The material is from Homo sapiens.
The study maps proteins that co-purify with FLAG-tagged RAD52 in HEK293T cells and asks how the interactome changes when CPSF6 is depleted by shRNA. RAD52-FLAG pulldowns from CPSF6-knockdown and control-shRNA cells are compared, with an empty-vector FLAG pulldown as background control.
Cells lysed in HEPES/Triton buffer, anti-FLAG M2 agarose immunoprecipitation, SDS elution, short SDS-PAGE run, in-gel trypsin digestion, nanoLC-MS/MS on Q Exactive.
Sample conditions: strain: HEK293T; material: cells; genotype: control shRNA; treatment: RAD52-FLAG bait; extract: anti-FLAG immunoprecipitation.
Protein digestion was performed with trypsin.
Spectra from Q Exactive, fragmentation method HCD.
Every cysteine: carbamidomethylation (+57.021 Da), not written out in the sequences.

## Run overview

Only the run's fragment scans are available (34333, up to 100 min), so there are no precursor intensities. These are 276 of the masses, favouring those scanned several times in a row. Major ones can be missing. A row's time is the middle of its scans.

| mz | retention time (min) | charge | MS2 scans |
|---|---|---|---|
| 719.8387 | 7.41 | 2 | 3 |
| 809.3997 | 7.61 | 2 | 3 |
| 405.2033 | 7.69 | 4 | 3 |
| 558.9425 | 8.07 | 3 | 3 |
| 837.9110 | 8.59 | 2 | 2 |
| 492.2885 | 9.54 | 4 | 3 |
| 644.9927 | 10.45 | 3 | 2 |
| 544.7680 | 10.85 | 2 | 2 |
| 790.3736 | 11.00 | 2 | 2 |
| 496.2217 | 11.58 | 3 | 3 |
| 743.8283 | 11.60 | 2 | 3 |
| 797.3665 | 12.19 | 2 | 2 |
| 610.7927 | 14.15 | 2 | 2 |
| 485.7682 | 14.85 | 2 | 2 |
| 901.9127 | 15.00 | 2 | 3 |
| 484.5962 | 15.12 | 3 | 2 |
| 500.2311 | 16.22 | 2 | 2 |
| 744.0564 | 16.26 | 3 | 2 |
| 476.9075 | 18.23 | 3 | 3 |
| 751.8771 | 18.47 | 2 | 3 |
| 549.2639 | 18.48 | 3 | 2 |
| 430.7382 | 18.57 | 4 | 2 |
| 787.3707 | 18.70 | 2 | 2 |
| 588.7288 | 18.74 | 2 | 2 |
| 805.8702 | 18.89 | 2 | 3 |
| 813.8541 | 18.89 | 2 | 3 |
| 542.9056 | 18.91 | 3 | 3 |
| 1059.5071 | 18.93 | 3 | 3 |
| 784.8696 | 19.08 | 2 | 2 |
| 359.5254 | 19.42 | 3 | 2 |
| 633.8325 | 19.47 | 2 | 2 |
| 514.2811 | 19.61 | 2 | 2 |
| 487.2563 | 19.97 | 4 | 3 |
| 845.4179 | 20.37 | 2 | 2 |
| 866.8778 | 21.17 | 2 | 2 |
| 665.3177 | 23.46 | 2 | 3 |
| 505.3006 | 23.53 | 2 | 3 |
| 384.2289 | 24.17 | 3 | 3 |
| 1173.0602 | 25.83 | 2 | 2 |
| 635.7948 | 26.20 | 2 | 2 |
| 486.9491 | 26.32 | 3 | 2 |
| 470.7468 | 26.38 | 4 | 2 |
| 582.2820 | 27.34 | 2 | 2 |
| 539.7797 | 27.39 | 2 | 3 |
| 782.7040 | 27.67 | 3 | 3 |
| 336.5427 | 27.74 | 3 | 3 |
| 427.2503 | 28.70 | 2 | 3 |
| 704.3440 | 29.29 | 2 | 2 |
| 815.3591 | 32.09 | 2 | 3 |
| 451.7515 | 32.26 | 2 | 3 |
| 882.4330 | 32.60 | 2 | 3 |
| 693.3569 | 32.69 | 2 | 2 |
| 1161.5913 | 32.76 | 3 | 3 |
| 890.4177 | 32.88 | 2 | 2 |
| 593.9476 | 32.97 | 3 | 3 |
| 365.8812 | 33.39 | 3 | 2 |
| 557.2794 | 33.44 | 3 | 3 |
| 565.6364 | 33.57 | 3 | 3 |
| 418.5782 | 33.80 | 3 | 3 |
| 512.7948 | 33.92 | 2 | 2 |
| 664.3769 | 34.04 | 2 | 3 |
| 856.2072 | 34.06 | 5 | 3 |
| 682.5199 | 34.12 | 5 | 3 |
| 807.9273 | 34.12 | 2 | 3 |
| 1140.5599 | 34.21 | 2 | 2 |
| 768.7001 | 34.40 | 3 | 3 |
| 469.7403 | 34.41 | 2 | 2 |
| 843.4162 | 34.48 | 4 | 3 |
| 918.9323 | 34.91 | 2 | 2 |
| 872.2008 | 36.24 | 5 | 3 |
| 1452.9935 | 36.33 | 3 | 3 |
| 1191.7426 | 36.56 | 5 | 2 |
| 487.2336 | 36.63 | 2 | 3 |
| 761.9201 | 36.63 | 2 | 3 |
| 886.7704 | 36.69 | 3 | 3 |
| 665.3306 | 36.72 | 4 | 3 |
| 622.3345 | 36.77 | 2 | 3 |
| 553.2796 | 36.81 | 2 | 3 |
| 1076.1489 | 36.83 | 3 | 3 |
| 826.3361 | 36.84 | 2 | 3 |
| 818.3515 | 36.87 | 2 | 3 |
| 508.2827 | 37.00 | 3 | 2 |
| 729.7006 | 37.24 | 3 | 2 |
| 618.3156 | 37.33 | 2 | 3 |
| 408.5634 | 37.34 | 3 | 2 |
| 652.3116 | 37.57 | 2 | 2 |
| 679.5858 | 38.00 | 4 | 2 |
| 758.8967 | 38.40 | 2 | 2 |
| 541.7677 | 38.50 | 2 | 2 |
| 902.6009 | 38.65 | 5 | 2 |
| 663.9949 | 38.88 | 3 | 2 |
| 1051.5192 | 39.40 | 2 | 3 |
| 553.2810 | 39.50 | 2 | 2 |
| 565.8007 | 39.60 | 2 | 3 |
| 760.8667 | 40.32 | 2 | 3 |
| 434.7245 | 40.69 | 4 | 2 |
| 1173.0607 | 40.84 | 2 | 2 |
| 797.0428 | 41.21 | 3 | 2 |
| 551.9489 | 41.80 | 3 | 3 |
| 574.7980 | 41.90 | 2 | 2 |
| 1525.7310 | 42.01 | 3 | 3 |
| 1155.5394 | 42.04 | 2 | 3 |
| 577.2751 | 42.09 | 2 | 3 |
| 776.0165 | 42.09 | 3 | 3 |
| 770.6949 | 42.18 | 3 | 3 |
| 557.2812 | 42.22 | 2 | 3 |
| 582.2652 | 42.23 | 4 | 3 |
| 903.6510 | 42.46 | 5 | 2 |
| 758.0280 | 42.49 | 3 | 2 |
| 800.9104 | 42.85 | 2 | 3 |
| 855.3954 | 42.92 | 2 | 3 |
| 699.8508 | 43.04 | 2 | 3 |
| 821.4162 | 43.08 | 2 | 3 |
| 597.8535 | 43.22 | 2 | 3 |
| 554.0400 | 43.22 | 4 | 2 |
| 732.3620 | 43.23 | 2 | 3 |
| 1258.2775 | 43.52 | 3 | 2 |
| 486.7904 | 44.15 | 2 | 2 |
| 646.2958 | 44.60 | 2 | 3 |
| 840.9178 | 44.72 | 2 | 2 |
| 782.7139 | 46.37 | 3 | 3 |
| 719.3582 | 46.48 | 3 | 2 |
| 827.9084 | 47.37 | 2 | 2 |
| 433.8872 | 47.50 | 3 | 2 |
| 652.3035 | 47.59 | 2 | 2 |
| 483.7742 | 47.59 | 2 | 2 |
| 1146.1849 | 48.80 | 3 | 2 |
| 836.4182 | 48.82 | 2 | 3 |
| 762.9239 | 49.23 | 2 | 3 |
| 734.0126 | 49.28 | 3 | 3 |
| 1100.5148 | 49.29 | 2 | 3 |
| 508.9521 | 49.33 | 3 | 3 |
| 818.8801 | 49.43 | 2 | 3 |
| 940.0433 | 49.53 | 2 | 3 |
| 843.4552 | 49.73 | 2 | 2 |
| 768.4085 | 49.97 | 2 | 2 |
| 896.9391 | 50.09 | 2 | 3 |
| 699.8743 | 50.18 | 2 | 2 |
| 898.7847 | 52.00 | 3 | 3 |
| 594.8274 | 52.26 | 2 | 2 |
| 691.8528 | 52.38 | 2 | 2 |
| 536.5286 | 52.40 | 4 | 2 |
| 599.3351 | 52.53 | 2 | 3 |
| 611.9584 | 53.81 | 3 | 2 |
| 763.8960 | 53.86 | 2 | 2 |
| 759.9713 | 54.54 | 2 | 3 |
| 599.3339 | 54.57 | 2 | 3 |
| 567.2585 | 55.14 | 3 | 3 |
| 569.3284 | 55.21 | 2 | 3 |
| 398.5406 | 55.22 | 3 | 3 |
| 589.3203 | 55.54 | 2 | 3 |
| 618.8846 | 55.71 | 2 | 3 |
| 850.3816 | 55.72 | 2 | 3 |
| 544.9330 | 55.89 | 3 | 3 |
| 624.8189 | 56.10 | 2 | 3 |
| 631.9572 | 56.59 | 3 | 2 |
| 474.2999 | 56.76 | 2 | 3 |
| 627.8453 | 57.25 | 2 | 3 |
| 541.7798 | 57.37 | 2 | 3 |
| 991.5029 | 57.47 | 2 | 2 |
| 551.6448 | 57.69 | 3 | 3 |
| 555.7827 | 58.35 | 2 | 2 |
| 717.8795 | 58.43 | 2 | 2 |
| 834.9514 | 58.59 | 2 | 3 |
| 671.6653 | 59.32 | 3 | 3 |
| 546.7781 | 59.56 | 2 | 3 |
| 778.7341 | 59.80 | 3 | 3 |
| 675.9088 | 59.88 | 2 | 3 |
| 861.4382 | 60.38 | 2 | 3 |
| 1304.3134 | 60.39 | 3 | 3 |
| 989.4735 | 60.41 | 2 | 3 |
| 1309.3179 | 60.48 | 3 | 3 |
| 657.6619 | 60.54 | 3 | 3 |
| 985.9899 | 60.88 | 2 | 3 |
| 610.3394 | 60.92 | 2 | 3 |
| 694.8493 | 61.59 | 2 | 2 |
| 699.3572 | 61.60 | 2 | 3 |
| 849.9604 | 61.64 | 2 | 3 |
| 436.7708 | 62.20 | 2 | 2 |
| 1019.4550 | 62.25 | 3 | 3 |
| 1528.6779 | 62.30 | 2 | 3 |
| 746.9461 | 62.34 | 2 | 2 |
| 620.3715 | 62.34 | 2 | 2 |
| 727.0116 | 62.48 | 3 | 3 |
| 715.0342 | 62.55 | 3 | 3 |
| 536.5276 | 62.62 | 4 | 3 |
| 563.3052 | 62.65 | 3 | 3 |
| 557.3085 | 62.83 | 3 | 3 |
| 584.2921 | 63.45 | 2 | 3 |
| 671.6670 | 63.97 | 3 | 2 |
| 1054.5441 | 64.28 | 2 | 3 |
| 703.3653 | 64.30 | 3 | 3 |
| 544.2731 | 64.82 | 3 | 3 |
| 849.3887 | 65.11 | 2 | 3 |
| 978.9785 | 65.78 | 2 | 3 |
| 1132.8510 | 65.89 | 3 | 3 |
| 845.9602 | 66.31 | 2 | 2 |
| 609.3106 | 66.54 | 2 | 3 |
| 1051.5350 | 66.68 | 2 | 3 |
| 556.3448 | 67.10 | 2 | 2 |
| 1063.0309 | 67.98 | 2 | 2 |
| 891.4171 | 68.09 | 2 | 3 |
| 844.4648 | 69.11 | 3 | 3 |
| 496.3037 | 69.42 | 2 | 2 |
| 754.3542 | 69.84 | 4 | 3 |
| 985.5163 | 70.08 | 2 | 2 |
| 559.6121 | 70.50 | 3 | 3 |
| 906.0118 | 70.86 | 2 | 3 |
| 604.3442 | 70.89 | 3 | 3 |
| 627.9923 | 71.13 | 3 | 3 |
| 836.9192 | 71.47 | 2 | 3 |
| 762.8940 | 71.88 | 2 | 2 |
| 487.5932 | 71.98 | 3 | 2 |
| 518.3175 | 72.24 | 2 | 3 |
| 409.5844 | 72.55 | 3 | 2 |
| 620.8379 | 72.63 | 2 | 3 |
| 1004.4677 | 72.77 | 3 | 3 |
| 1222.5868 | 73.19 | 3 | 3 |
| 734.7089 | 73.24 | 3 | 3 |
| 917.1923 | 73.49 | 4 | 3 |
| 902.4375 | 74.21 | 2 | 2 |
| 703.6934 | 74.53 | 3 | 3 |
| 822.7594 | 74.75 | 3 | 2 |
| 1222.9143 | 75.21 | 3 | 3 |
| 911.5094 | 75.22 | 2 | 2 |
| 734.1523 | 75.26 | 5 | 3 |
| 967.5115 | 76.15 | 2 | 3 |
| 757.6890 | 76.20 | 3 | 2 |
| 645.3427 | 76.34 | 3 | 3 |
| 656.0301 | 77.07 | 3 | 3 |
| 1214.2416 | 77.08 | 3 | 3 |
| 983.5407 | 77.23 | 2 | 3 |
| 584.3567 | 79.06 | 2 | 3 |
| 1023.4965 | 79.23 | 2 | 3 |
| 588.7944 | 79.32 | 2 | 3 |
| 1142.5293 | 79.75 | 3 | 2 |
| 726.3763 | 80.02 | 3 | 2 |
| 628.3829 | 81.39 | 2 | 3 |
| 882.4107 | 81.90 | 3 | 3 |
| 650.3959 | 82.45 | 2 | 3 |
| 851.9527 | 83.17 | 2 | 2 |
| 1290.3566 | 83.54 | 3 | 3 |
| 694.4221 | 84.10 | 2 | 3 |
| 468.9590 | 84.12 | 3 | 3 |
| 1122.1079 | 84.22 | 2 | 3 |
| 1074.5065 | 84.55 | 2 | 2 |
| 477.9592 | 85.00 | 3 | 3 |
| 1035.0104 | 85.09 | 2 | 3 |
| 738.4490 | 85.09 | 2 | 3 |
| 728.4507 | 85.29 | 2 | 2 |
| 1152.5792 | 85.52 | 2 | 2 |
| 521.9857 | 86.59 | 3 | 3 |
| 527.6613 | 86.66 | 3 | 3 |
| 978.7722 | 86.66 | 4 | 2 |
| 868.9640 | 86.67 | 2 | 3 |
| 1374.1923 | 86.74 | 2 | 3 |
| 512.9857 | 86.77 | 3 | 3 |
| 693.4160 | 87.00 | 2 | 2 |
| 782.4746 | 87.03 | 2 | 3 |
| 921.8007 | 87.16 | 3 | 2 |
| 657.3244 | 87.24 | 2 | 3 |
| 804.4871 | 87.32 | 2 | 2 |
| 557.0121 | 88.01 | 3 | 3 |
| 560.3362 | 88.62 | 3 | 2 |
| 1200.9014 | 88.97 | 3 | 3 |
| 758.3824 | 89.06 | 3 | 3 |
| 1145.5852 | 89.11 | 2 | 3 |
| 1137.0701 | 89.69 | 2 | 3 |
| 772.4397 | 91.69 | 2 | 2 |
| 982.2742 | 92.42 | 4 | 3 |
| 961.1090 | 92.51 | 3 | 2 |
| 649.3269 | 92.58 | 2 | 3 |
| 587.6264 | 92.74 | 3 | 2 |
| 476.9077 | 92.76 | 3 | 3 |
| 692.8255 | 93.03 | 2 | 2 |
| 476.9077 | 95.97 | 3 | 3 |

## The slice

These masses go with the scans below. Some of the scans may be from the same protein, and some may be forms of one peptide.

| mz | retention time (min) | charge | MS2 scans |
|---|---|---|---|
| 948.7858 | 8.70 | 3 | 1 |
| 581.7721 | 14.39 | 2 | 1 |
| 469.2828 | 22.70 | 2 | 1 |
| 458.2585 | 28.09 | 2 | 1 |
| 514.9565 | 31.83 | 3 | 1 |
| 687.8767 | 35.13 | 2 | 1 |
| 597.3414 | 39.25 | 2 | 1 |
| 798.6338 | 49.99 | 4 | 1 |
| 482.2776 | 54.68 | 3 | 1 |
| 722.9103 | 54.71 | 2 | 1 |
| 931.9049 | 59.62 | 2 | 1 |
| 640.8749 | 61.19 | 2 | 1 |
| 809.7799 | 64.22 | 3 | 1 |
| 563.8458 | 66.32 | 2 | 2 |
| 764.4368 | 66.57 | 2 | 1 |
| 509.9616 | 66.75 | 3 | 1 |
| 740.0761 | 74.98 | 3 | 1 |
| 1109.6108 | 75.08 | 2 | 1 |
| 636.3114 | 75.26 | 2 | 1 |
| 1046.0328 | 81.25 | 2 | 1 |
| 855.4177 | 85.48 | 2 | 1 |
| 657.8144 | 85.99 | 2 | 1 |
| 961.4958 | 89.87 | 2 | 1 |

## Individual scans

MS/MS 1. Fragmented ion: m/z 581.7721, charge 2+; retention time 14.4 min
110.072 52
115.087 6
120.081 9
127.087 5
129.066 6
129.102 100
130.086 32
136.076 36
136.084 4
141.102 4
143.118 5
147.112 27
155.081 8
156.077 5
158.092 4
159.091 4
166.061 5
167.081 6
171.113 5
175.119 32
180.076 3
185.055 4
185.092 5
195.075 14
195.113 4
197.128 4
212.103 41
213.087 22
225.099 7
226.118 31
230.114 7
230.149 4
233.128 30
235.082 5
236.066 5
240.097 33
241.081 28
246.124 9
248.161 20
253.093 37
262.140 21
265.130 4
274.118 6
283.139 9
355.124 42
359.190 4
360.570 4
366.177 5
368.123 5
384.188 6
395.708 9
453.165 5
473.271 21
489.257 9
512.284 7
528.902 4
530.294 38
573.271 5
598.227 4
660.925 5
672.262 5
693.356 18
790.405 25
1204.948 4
Matched peaks:
147.112  y1
248.161  y2
473.271  y4
530.294  y5
693.356  y6
790.405  y7
395.708  y7^2+
129.102  y1-H2O
130.086  y1-NH3
230.149  y2-H2O
359.190  y3-NH3
512.284  y5-H2O
240.097  b2-H2O
241.081  b2-NH3
355.124  b3-H2O
453.165  b4-NH3
672.262  b6-H2O
230.114  a2
283.139  internal GPQ
384.188  internal GPQT
136.076  imm. Y
Interpretation: QEDPYGPQTK 0.99
Protein: NF-kappa-B-repressing factor (NKRF, O15226)

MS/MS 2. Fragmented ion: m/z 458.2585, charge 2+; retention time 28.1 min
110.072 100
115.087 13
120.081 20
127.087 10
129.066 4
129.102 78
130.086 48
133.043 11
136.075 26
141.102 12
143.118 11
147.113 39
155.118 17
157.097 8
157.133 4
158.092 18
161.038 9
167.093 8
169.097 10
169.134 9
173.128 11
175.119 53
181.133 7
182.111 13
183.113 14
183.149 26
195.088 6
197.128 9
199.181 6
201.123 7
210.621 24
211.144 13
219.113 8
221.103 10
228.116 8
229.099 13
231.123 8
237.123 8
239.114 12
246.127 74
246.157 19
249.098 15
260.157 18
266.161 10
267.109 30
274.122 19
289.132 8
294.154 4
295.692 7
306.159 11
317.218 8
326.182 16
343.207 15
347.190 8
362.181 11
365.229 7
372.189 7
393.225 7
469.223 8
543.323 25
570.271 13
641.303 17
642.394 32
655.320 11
Matched peaks:
175.119  y1
246.157  y2
343.207  y3
543.323  y5
642.394  y6
274.122  b2
158.092  y1-NH3
326.182  y3-NH3
133.043  a1
246.127  a2
Interpretation: CLVTVPAR 0.99
Protein: Zinc finger C3H1 domain-containing protein (ZFC3H1, O60293)

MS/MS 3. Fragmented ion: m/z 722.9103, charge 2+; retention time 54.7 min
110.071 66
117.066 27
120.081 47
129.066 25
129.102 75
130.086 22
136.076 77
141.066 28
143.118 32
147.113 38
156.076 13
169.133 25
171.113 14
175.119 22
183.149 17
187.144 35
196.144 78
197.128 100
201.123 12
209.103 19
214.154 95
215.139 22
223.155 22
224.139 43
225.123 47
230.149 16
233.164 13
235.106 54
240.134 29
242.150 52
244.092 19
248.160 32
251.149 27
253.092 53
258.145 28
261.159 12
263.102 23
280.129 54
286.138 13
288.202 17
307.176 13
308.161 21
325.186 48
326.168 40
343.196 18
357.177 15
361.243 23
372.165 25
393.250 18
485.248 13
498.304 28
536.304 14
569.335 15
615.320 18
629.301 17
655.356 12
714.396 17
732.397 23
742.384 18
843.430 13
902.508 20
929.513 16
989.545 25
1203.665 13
Matched peaks:
147.113  y1
248.160  y2
361.243  y3
498.304  y4
569.335  y5
732.397  y6
902.508  y8
989.545  y9
1203.665  y11
242.150  b2
343.196  b3
129.102  y1-H2O
130.086  y1-NH3
230.149  y2-H2O
224.139  b2-H2O
225.123  b2-NH3
325.186  b3-H2O
326.168  b3-NH3
929.513  b9-H2O
214.154  a2
714.396  prec-NH3^2+
143.118  internal GI-CO
171.113  internal GI
187.144  internal LT-CO
197.128  internal LT-H2O
201.123  internal LS
209.103  internal AH
215.139  internal LT
223.155  internal HI-CO
235.106  internal YA
240.134  internal LSG-H2O
251.149  internal HI
258.145  internal LSG
372.165  internal YAH
485.248  internal IYAH
110.071  imm. H
136.076  imm. Y
Interpretation: QLTLSGIYAHITK 0.99
Protein: Forkhead box protein K1 (FOXK1, P85037)

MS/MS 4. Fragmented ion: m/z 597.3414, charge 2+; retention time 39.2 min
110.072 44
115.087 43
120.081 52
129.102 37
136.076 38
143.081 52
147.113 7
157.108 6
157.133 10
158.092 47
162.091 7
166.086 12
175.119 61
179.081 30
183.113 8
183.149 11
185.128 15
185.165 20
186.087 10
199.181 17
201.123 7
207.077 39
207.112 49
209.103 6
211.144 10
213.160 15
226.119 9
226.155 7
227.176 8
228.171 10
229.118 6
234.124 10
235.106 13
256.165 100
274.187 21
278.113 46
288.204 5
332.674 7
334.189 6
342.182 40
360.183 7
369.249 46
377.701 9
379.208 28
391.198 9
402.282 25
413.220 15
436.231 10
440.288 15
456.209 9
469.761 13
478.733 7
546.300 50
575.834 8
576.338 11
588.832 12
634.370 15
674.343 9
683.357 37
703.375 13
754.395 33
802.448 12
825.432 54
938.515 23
Matched peaks:
175.119  y1
288.204  y2
546.300  y5
683.357  y6
342.182  y6^2+
754.395  y7
377.701  y7^2+
825.432  y8
413.220  y8^2+
938.515  y9
469.761  y9^2+
143.081  b1
256.165  b2
369.249  b3
440.288  b4
157.108  y1-H2O
158.092  y1-NH3
115.087  a1
228.171  a2
588.832  prec-NH3^2+
157.133  internal IA-CO
183.113  internal SL-H2O
185.128  internal IA
199.181  internal LI-CO
201.123  internal SL
209.103  internal AH
227.176  internal LI
110.072  imm. H
Interpretation: [+43.0058]-VLIAAHGNSLR 0.90
Protein: Phosphoglycerate mutase 2 (PGAM2, P15259) (or a close relative)

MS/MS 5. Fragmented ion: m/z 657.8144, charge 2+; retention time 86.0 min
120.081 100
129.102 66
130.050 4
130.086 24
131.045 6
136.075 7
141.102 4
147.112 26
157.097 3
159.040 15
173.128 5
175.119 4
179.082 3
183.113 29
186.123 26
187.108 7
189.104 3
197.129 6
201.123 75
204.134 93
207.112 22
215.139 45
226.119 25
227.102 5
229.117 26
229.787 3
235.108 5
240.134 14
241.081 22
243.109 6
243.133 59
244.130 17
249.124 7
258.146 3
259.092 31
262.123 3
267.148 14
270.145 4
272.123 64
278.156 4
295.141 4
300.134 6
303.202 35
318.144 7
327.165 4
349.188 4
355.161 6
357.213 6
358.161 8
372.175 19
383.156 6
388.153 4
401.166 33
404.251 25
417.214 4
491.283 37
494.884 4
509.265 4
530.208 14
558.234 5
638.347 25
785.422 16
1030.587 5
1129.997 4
Matched peaks:
147.112  y1
204.134  y2
303.202  y3
404.251  y4
491.283  y5
638.347  y6
785.422  y7
159.040  b1
272.123  b2
401.166  b3
530.208  b4
129.102  y1-H2O
130.086  y1-NH3
186.123  y2-H2O
187.108  y2-NH3
383.156  b3-H2O
131.045  a1
244.130  a2
157.097  internal VG
173.128  internal TV-CO
183.113  internal TV-H2O
201.123  internal TV
207.112  internal FS-CO
215.139  internal LE-CO
235.108  internal FS
240.134  internal TVG-H2O
241.081  internal EE-H2O
243.133  internal LE
258.146  internal TVG
259.092  internal EE
372.175  internal LEE
120.081  imm. F
Interpretation: [+43.0058]-DLEEFFSTVGK 0.90
Protein: RNA-binding protein 39 (RBM39, Q14498)

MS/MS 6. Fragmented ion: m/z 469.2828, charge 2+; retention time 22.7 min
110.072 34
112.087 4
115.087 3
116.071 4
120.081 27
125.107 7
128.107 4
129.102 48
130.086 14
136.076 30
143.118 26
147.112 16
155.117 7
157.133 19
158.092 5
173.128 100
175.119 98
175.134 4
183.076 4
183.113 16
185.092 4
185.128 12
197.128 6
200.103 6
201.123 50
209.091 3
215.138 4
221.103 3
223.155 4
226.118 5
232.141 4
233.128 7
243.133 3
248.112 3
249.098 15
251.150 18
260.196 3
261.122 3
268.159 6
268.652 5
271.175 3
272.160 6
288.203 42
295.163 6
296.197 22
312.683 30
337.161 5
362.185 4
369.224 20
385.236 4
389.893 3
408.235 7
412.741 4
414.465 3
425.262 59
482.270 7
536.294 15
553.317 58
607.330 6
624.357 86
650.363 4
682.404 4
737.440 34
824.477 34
Matched peaks:
175.119  y1
288.203  y2
425.262  y3
553.317  y4
624.357  y5
312.683  y5^2+
737.440  y6
369.224  y6^2+
824.477  y7
412.741  y7^2+
201.123  b2
650.363  b6
158.092  y1-NH3
271.175  y2-NH3
408.235  y3-NH3
536.294  y4-NH3
268.652  y4-NH3^2+
607.330  y5-NH3
183.113  b2-H2O
296.197  b3-H2O
173.128  a2
157.133  internal LA-CO
185.128  internal LA
200.103  internal AQ
223.155  internal HL-CO
251.150  internal HL
272.160  internal SLA
337.161  internal AQH
110.072  imm. H
112.087  imm. R-NH3
Interpretation: LSLAQHLR 0.99
Protein: DNA-directed RNA polymerase, mitochondrial (POLRMT, O00411)

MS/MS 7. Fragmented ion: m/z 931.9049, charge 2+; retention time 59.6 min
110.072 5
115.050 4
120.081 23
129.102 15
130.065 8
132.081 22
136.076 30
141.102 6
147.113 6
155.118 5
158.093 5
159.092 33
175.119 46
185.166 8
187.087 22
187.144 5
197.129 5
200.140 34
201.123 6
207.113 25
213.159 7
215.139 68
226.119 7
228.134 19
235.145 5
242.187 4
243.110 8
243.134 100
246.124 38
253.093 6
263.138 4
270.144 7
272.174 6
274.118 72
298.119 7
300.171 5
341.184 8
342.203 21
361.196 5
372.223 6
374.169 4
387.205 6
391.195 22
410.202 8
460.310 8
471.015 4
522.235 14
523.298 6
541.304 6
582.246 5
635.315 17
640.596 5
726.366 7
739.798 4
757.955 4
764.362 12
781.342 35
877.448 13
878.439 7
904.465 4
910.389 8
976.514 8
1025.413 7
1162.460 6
Matched peaks:
175.119  y1
361.196  y2
781.342  y5
910.389  y6
1025.413  y7
1162.460  y8
274.118  b2
387.205  b3
158.093  y1-NH3
246.124  a2
110.072  imm. H
136.076  imm. Y
159.092  imm. W
Interpretation: SWLWQHDEPCYWR 0.99
Protein: Small ribosomal subunit protein mS34 (MRPS34, P82930)

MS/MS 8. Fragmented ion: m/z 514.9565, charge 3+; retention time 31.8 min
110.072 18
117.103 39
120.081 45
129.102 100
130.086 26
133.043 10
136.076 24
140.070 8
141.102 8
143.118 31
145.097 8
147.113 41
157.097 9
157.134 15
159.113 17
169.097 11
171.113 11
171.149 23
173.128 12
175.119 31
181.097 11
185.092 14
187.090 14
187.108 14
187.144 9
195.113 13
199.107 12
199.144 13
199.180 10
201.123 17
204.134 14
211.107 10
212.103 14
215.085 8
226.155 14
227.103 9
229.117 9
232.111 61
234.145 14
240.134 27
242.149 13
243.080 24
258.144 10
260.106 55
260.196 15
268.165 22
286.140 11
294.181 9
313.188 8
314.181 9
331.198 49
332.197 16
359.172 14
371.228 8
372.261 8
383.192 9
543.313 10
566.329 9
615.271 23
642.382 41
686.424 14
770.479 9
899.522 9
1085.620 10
Matched peaks:
147.113  y1
234.145  y2
331.198  y3
642.382  y6
770.479  y7
899.522  y8
1085.620  y10
543.313  y10^2+
260.106  b2
359.172  b3
129.102  y1-H2O
130.086  y1-NH3
313.188  y3-H2O
157.097  y3-H2O^2+
232.111  a2
133.043  imm. C(cam)
Interpretation: VCVVSVEKPTLPSK 0.99
Protein: DNA-directed RNA polymerase, mitochondrial (POLRMT, O00411)

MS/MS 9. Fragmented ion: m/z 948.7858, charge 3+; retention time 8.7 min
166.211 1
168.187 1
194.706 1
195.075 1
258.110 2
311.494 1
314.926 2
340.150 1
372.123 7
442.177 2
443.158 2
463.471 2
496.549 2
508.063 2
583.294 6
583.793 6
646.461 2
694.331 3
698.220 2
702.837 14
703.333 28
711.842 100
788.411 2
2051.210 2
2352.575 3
Matched peaks:
711.842  b13^2+
702.837  y13-H2O^2+
703.333  y13-NH3^2+
Interpretation: NVGRPPEEEDVEAAPEPGPSELLCPR 0.60; or something unlisted 0.40
Protein: Suppressor of cytokine signaling 7 (SOCS7, O14512), if the peptide is right

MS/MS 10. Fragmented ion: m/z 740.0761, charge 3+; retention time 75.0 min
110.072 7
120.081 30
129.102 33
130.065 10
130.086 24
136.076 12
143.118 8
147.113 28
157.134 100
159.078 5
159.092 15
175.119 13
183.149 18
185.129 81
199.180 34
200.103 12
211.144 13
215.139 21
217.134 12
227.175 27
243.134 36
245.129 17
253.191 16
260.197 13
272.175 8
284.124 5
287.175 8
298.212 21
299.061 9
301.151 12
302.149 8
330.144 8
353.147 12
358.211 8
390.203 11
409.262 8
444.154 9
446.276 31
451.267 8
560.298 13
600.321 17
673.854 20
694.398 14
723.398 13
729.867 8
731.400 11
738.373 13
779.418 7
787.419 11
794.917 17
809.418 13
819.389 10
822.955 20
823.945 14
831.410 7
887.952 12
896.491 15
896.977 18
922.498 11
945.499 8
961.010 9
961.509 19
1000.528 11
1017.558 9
Matched peaks:
147.113  y1
260.197  y2
446.276  y3
731.400  y6
723.398  y13^2+
822.955  y15^2+
896.491  y16^2+
961.010  y17^2+
1017.558  y18^2+
185.129  b2
298.212  b3
129.102  y1-H2O
130.086  y1-NH3
157.134  a2
183.149  internal PL-CO
199.180  internal LL-CO
200.103  internal AQ
211.144  internal PL
215.139  internal LE-CO
227.175  internal LL
243.134  internal LE
390.203  internal LEF
110.072  imm. H
120.081  imm. F
159.092  imm. W
961.509  y17^2+ isotope
Interpretation: ALLEFAQGRPLGPHGLDWLK 0.99
Protein: DNA-directed RNA polymerase, mitochondrial (POLRMT, O00411)

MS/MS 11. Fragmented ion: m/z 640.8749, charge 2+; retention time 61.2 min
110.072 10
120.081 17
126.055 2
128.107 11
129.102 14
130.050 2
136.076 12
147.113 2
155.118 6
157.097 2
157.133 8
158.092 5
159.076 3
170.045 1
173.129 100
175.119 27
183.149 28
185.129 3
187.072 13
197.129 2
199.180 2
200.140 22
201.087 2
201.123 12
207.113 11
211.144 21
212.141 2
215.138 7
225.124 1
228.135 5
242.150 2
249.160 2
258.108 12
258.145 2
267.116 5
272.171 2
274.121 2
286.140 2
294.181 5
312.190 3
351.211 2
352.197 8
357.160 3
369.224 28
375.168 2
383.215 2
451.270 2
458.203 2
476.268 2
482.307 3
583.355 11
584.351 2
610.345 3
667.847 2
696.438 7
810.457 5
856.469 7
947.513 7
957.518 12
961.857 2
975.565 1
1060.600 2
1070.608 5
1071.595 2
Matched peaks:
175.119  y1
272.171  y2
369.224  y3
482.307  y4
583.355  y5
696.438  y6
856.469  y7
957.518  y8
1070.608  y9
211.144  b2
158.092  y1-NH3
351.211  y3-H2O
352.197  y3-NH3
183.149  a2
294.181  internal PIT-H2O
312.190  internal PIT
357.160  internal ITC-H2O
375.168  internal ITC
Interpretation: LPITCLTIPPR 0.99
Protein: Serine/threonine-protein kinase PLK1 (PLK1, P53350)
Probably co-isolated: SIGEAIQYLHSINIAHR (3+, m/z 641.35): b2 201.123, b3 258.145, y3 383.215, y5 610.345, y7 810.457, y8 947.513, y9 1060.600

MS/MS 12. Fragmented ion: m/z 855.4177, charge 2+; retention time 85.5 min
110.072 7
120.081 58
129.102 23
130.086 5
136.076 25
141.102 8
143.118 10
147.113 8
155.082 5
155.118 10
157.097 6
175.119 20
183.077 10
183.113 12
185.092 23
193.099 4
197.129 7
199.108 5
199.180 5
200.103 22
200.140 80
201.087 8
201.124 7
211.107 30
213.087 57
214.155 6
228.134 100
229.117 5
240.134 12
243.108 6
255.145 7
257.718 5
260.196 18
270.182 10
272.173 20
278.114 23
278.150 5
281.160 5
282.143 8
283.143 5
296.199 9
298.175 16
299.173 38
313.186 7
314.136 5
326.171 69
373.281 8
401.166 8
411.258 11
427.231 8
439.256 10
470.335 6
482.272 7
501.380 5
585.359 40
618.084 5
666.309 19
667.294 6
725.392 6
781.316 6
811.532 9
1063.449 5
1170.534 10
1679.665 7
Matched peaks:
175.119  y1
272.173  y2
666.309  y5
1170.534  y9
228.134  b2
299.173  b3
427.231  b4
255.145  y2-NH3
211.107  b2-NH3
281.160  b3-H2O
282.143  b3-NH3
200.140  a2
157.097  internal SP-CO
185.092  internal SP
200.103  internal AQ
313.186  internal LAQ
120.081  imm. F
Interpretation: NLAQIFLEDFCSPR 0.99
Protein: Armadillo repeat-containing protein 7 (ARMC7, Q9H6L4)

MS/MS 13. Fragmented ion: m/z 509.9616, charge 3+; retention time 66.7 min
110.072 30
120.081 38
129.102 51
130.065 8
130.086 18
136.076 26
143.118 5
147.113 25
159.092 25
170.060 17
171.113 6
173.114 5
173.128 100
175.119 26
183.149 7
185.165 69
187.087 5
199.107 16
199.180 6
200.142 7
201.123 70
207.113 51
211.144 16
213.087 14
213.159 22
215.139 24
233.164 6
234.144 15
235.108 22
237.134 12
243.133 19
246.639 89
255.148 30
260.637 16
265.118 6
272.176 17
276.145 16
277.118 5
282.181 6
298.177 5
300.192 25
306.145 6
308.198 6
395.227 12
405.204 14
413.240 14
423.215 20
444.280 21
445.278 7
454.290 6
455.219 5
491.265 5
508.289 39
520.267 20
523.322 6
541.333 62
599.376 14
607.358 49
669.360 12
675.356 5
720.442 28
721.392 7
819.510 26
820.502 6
Matched peaks:
147.113  y1
234.144  y2
444.280  y4
541.333  y5
237.134  b2
423.215  b3
520.267  b4
260.637  b4^2+
129.102  y1-H2O
130.086  y1-NH3
523.322  y5-H2O
405.204  b3-H2O
298.177  internal PLS
308.198  internal PPL
395.227  internal PPLS
110.072  imm. H
159.092  imm. W
Interpretation: HVWPPLSGLPPLSK 0.99
Protein: Tubulin delta chain (TUBD1, Q9UJT1)

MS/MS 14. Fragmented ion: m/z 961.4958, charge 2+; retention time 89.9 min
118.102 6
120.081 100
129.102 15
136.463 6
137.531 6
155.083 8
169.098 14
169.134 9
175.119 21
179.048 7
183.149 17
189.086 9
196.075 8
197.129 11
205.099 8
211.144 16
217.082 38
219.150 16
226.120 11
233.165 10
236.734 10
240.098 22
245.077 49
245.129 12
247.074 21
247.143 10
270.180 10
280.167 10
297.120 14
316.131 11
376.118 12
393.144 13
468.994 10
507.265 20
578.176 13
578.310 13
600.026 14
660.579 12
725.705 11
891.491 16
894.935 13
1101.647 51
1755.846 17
Matched peaks:
175.119  y1
507.265  y4
578.310  y5
891.491  y8
1101.647  y10
247.074  b2
376.118  b3
120.081  imm. F
Interpretation: MDEQGFLPISLIAGFQR 0.90
Protein: La-related protein 1B (LARP1B, Q659C4)

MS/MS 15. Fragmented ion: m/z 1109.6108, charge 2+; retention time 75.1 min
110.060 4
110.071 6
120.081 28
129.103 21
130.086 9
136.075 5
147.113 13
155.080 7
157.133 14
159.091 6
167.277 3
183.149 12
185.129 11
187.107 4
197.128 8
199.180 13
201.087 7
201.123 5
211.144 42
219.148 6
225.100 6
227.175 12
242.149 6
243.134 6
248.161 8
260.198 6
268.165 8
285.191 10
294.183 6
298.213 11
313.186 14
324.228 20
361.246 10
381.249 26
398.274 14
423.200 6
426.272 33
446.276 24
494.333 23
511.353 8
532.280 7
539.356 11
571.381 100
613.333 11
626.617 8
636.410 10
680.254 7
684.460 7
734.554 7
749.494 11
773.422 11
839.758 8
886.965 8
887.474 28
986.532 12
The same neutral mass as scan 10, in a different charge state and at about the same time. Recurring here: scan 10's b2, b3, y1, y2 and y3.
Matched peaks:
147.113  y1
260.198  y2
446.276  y3
185.129  b2
298.213  b3
773.422  b7
986.532  b9
886.965  b17^2+
129.103  y1-H2O
130.086  y1-NH3
887.474  y16-H2O^2+
157.133  a2
268.165  internal PLG
423.200  internal HGLD
110.071  imm. H
120.081  imm. F
159.091  imm. W
Interpretation: ALLEFAQGRPLGPHGLDWLK 0.90
Protein: DNA-directed RNA polymerase, mitochondrial (POLRMT, O00411)

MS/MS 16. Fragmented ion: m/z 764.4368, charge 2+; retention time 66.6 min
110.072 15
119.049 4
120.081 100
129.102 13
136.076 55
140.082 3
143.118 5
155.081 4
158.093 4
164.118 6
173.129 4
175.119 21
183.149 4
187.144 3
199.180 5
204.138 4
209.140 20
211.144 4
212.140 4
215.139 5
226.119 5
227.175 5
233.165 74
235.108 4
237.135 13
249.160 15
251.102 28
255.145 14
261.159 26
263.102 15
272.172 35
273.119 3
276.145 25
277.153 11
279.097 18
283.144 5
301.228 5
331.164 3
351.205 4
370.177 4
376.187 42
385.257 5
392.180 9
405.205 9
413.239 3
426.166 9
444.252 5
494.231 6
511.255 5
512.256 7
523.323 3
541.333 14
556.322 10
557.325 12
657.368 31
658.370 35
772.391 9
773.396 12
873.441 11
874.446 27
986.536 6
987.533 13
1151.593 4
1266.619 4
Matched peaks:
541.333  y5
237.135  b2
874.446  b8
987.533  b9
129.102  y1-H2O
523.323  y5-H2O
405.205  b3-H2O
209.140  a2
110.072  imm. H
Interpretation: HVWPPLSGLPPLSK 0.60; or something unlisted 0.40
Protein: Tubulin delta chain (TUBD1, Q9UJT1), if the peptide is right

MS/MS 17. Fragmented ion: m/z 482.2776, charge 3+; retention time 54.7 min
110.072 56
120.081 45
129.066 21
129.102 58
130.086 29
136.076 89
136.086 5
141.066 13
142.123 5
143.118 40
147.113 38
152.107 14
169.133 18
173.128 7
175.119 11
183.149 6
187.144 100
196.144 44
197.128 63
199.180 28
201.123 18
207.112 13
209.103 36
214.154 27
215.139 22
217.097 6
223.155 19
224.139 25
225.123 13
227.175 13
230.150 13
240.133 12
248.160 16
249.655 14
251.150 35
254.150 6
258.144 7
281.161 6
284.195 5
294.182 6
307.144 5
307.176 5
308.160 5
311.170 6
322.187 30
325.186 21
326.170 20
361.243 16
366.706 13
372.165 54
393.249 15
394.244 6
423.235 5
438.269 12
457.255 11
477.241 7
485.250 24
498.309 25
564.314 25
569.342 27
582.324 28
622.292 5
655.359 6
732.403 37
Same neutral mass as scan 3, in a different charge state and at about the same time. The peaks in common include that scan's y1, y2, y3, y4, y5 and y6.
Matched peaks:
147.113  y1
248.160  y2
361.243  y3
498.309  y4
249.655  y4^2+
569.342  y5
732.403  y6
366.706  y6^2+
129.102  y1-H2O
130.086  y1-NH3
230.150  y2-H2O
224.139  b2-H2O
225.123  b2-NH3
325.186  b3-H2O
326.170  b3-NH3
438.269  b4-H2O
582.324  b6-H2O
214.154  a2
240.133  internal LSG-H2O
258.144  internal LSG
322.187  internal AHI
372.165  internal YAH
423.235  internal AHIT
485.250  internal IYAH
110.072  imm. H
136.076  imm. Y
Interpretation: QLTLSGIYAHITK 0.99
Protein: Forkhead box protein K1 (FOXK1, P85037)

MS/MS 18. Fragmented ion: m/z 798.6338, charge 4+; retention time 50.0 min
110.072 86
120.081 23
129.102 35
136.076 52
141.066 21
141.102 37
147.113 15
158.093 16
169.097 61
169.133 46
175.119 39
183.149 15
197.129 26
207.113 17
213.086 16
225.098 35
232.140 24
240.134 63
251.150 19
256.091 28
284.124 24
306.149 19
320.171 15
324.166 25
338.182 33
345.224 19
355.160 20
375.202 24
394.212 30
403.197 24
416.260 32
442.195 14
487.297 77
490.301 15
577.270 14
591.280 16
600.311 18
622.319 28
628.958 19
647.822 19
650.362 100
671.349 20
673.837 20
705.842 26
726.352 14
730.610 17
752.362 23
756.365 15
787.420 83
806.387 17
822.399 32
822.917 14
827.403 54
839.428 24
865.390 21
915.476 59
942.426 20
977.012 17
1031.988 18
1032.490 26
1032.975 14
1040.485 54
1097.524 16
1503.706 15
Matched peaks:
175.119  y1
232.140  y2
345.224  y3
416.260  y4
487.297  y5
650.362  y6
787.420  y7
394.212  y7^2+
915.476  y8
600.311  y11^2+
1503.706  y14
752.362  y14^2+
942.426  y17^2+
1040.485  y19^2+
806.387  y22^3+
442.195  b5
158.093  y1-NH3
865.390  y16-NH3^2+
1031.988  y19-NH3^2+
141.066  b2-H2O
256.091  b3-H2O
141.102  internal PA-CO
169.097  internal PA
169.133  internal PV-CO
197.129  internal PV
213.086  internal DP
225.098  internal SH
240.134  internal PAA
251.150  internal HL
284.124  internal DPA
320.171  internal SHL-H2O
324.166  internal VSH
338.182  internal SHL
355.160  internal DPAA
403.197  internal PAAY
577.270  internal PVHQD
110.072  imm. H
136.076  imm. Y
1032.490  y19-NH3^2+ isotope
Interpretation: ASDPAAYVSHLPVHQDGSCNGLQHYAALGR 0.99
Protein: DNA-directed RNA polymerase, mitochondrial (POLRMT, O00411)

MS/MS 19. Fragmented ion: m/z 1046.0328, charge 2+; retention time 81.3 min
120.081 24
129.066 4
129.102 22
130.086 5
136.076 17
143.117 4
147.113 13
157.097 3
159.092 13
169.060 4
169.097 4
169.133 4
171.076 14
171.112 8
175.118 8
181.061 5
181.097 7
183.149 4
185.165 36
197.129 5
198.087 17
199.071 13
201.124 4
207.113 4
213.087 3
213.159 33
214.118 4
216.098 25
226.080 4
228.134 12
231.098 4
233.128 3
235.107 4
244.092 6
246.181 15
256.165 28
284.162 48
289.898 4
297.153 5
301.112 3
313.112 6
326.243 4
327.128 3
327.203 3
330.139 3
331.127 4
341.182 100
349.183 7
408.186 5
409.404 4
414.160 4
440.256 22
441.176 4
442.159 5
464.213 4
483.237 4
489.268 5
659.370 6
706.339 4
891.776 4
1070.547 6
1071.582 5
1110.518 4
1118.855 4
Matched peaks:
147.113  y1
246.181  y2
489.268  y4
659.370  y6
213.159  b2
327.203  b3
129.102  y1-H2O
130.086  y1-NH3
185.165  a2
483.237  internal PWQA
120.081  imm. F
159.092  imm. W
Interpretation: IVNTESFVMPWQAVQDVK 0.90
Protein: Zinc finger C3H1 domain-containing protein (ZFC3H1, O60293)
Probably co-isolated: QSDQINWESWLLEDSSR (2+, m/z 1046.98): y1 175.118, b2 216.098, b3 331.127, y3 349.183, y4 464.213, y6 706.339

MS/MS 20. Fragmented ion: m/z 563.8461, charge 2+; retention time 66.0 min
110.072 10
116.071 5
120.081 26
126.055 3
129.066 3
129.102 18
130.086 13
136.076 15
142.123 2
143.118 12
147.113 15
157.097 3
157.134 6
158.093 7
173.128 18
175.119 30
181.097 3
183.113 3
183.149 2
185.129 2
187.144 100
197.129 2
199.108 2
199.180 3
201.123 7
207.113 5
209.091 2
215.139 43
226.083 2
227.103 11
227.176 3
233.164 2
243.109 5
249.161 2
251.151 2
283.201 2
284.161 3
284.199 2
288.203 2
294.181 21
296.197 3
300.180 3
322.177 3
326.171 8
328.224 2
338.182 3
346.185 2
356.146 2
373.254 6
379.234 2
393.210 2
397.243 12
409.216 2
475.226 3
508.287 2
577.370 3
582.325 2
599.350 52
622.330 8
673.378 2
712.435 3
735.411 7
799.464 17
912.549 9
Matched peaks:
175.119  y1
373.254  y3
599.350  y5
300.180  y5^2+
712.435  y6
799.464  y7
912.549  y8
215.139  b2
328.224  b3
158.093  y1-NH3
582.325  y5-NH3
197.129  b2-H2O
397.243  b4-H2O
187.144  a2
173.128  internal LS-CO
183.113  internal LS-H2O
199.108  internal PE-CO
199.180  internal LL-CO
201.123  internal LS
209.091  internal PE-H2O
227.103  internal PE
227.176  internal LL
326.171  internal PEV
Interpretation: TLLSIPEVVR 0.99
Protein: Sperm-associated antigen 5 (SPAG5, Q96R06)

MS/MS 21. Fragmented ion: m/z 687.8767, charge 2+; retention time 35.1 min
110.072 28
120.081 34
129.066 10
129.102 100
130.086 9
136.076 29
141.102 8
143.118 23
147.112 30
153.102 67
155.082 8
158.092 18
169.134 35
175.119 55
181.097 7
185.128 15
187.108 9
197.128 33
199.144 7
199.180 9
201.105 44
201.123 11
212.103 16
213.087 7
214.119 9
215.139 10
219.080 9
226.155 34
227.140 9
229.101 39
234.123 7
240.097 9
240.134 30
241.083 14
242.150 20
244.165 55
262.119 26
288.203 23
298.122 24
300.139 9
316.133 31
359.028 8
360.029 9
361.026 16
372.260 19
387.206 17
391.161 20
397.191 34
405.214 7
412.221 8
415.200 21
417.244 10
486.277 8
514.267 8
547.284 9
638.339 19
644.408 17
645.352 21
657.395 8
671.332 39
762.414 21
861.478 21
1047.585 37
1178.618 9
Matched peaks:
147.112  y1
244.165  y2
372.260  y3
762.414  y6
861.478  y7
1047.585  y9
1178.618  y10
638.339  y11^2+
197.128  b2
415.200  b4
514.267  b5
129.102  y1-H2O
130.086  y1-NH3
226.155  y2-H2O
227.140  y2-NH3
397.191  b4-H2O
169.134  a2
387.206  a4
486.277  a5
298.122  internal PMS-H2O
316.133  internal PMS
391.161  internal NFE
405.214  internal FEK
120.081  imm. F
Interpretation: VPMSVVNFEKPK 0.99
Protein: Large ribosomal subunit protein bL9m (MRPL9, Q9BYD2)

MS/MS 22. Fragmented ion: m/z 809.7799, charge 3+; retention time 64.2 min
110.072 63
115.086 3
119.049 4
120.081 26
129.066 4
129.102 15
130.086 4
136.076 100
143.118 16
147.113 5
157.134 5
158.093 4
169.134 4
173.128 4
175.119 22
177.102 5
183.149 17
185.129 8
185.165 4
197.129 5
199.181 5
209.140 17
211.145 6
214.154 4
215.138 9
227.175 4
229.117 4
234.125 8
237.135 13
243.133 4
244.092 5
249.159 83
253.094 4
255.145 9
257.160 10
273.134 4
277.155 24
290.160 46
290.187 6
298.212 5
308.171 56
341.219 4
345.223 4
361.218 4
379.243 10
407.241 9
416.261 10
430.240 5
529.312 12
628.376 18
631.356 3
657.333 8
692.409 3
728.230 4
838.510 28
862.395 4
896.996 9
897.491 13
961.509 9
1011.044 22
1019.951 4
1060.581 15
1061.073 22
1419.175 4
Matched peaks:
175.119  y1
430.240  y4
529.312  y5
628.376  y6
838.510  y8
896.996  y16^2+
961.509  y17^2+
1011.044  y18^2+
1060.581  y19^2+
308.171  b3
407.241  b4
158.093  y1-NH3
255.145  y2-NH3
290.160  b3-H2O
143.118  a2
379.243  a4
110.072  imm. H
897.491  y16^2+ isotope
Interpretation: GLHVVEIREECGPLPIVVASPR 0.90
Protein: Small ribosomal subunit protein uS5m (MRPS5, P82675)

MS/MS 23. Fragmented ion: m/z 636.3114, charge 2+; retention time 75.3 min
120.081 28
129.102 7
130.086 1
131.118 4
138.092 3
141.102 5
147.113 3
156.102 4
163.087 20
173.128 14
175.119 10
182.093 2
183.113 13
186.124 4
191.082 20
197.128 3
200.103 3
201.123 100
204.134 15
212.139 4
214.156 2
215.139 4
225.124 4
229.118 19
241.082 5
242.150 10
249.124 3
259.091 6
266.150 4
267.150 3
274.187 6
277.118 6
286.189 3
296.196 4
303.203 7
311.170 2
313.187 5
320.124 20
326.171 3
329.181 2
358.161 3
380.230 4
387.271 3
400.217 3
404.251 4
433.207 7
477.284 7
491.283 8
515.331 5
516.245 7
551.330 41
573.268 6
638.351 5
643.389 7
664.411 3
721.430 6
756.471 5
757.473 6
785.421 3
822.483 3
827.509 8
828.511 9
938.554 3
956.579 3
Against scan 5, this peptide measures about 43.01 Da lighter. Recurring here: that scan's y1, y2, y3, y4, y5, y6 and y7. Moved by the same mass: scan 5's b2 to 229.118, b3 to 358.161.
Matched peaks:
147.113  y1
204.134  y2
303.203  y3
404.251  y4
491.283  y5
638.351  y6
785.421  y7
229.118  b2
358.161  b3
129.102  y1-H2O
130.086  y1-NH3
186.124  y2-H2O
201.123  a2
120.081  imm. F
Interpretation: DLEEFFSTVGK 0.99
Protein: RNA-binding protein 39 (RBM39, Q14498)
Probably co-isolated: ISLQAIQQLVR (2+, m/z 634.89): y1 175.119, y2 274.187, y3 387.271, y4 515.331, y5 643.389, y6 756.471, y7 827.509

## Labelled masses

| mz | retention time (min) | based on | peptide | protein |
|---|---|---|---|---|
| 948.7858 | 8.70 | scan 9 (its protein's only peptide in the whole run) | NVGRPPEEEDVEAAPEPGPSELLCPR (uncertain) | SOCS7, if the peptide is right (rests on one peptide) |
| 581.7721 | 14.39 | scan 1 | QEDPYGPQTK | NKRF |
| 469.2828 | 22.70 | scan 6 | LSLAQHLR | POLRMT |
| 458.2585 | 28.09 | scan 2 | CLVTVPAR | ZFC3H1 |
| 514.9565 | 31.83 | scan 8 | VCVVSVEKPTLPSK | POLRMT |
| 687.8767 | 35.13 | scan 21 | VPMSVVNFEKPK | MRPL9 |
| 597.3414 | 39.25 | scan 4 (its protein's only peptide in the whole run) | [+43.0058]-VLIAAHGNSLR | PGAM2 (or a close relative) (rests on one peptide) |
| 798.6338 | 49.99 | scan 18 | ASDPAAYVSHLPVHQDGSCNGLQHYAALGR | POLRMT |
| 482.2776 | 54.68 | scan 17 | QLTLSGIYAHITK | FOXK1 |
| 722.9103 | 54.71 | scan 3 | QLTLSGIYAHITK | FOXK1 |
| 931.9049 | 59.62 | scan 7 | SWLWQHDEPCYWR | MRPS34 |
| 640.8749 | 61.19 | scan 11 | LPITCLTIPPR | PLK1 |
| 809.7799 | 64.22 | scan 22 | GLHVVEIREECGPLPIVVASPR | MRPS5 |
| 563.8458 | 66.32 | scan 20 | TLLSIPEVVR | SPAG5 |
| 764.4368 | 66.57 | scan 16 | HVWPPLSGLPPLSK (uncertain) | TUBD1, if the peptide is right |
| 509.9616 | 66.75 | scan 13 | HVWPPLSGLPPLSK | TUBD1 |
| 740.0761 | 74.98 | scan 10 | ALLEFAQGRPLGPHGLDWLK | POLRMT |
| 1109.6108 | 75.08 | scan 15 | ALLEFAQGRPLGPHGLDWLK | POLRMT |
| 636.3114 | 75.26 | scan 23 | DLEEFFSTVGK | RBM39 |
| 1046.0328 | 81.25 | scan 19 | IVNTESFVMPWQAVQDVK | ZFC3H1 |
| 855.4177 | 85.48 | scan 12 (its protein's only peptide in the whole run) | NLAQIFLEDFCSPR | ARMC7 (rests on one peptide) |
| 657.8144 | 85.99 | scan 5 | [+43.0058]-DLEEFFSTVGK | RBM39 |
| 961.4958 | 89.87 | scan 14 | MDEQGFLPISLIAGFQR | LARP1B |

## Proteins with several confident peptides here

- Scans 2 and 19: 2 peptides of Zinc finger C3H1 domain-containing protein (ZFC3H1, O60293). These scans cover residues 1553-1570 and 1816-1823 of its 1989 residues.
- Scans 6, 8, 10, 15 and 18: 4 peptides of DNA-directed RNA polymerase, mitochondrial (POLRMT, O00411). These scans cover residues 412-425, 783-790, 823-842 and 907-936 of its 1230 residues.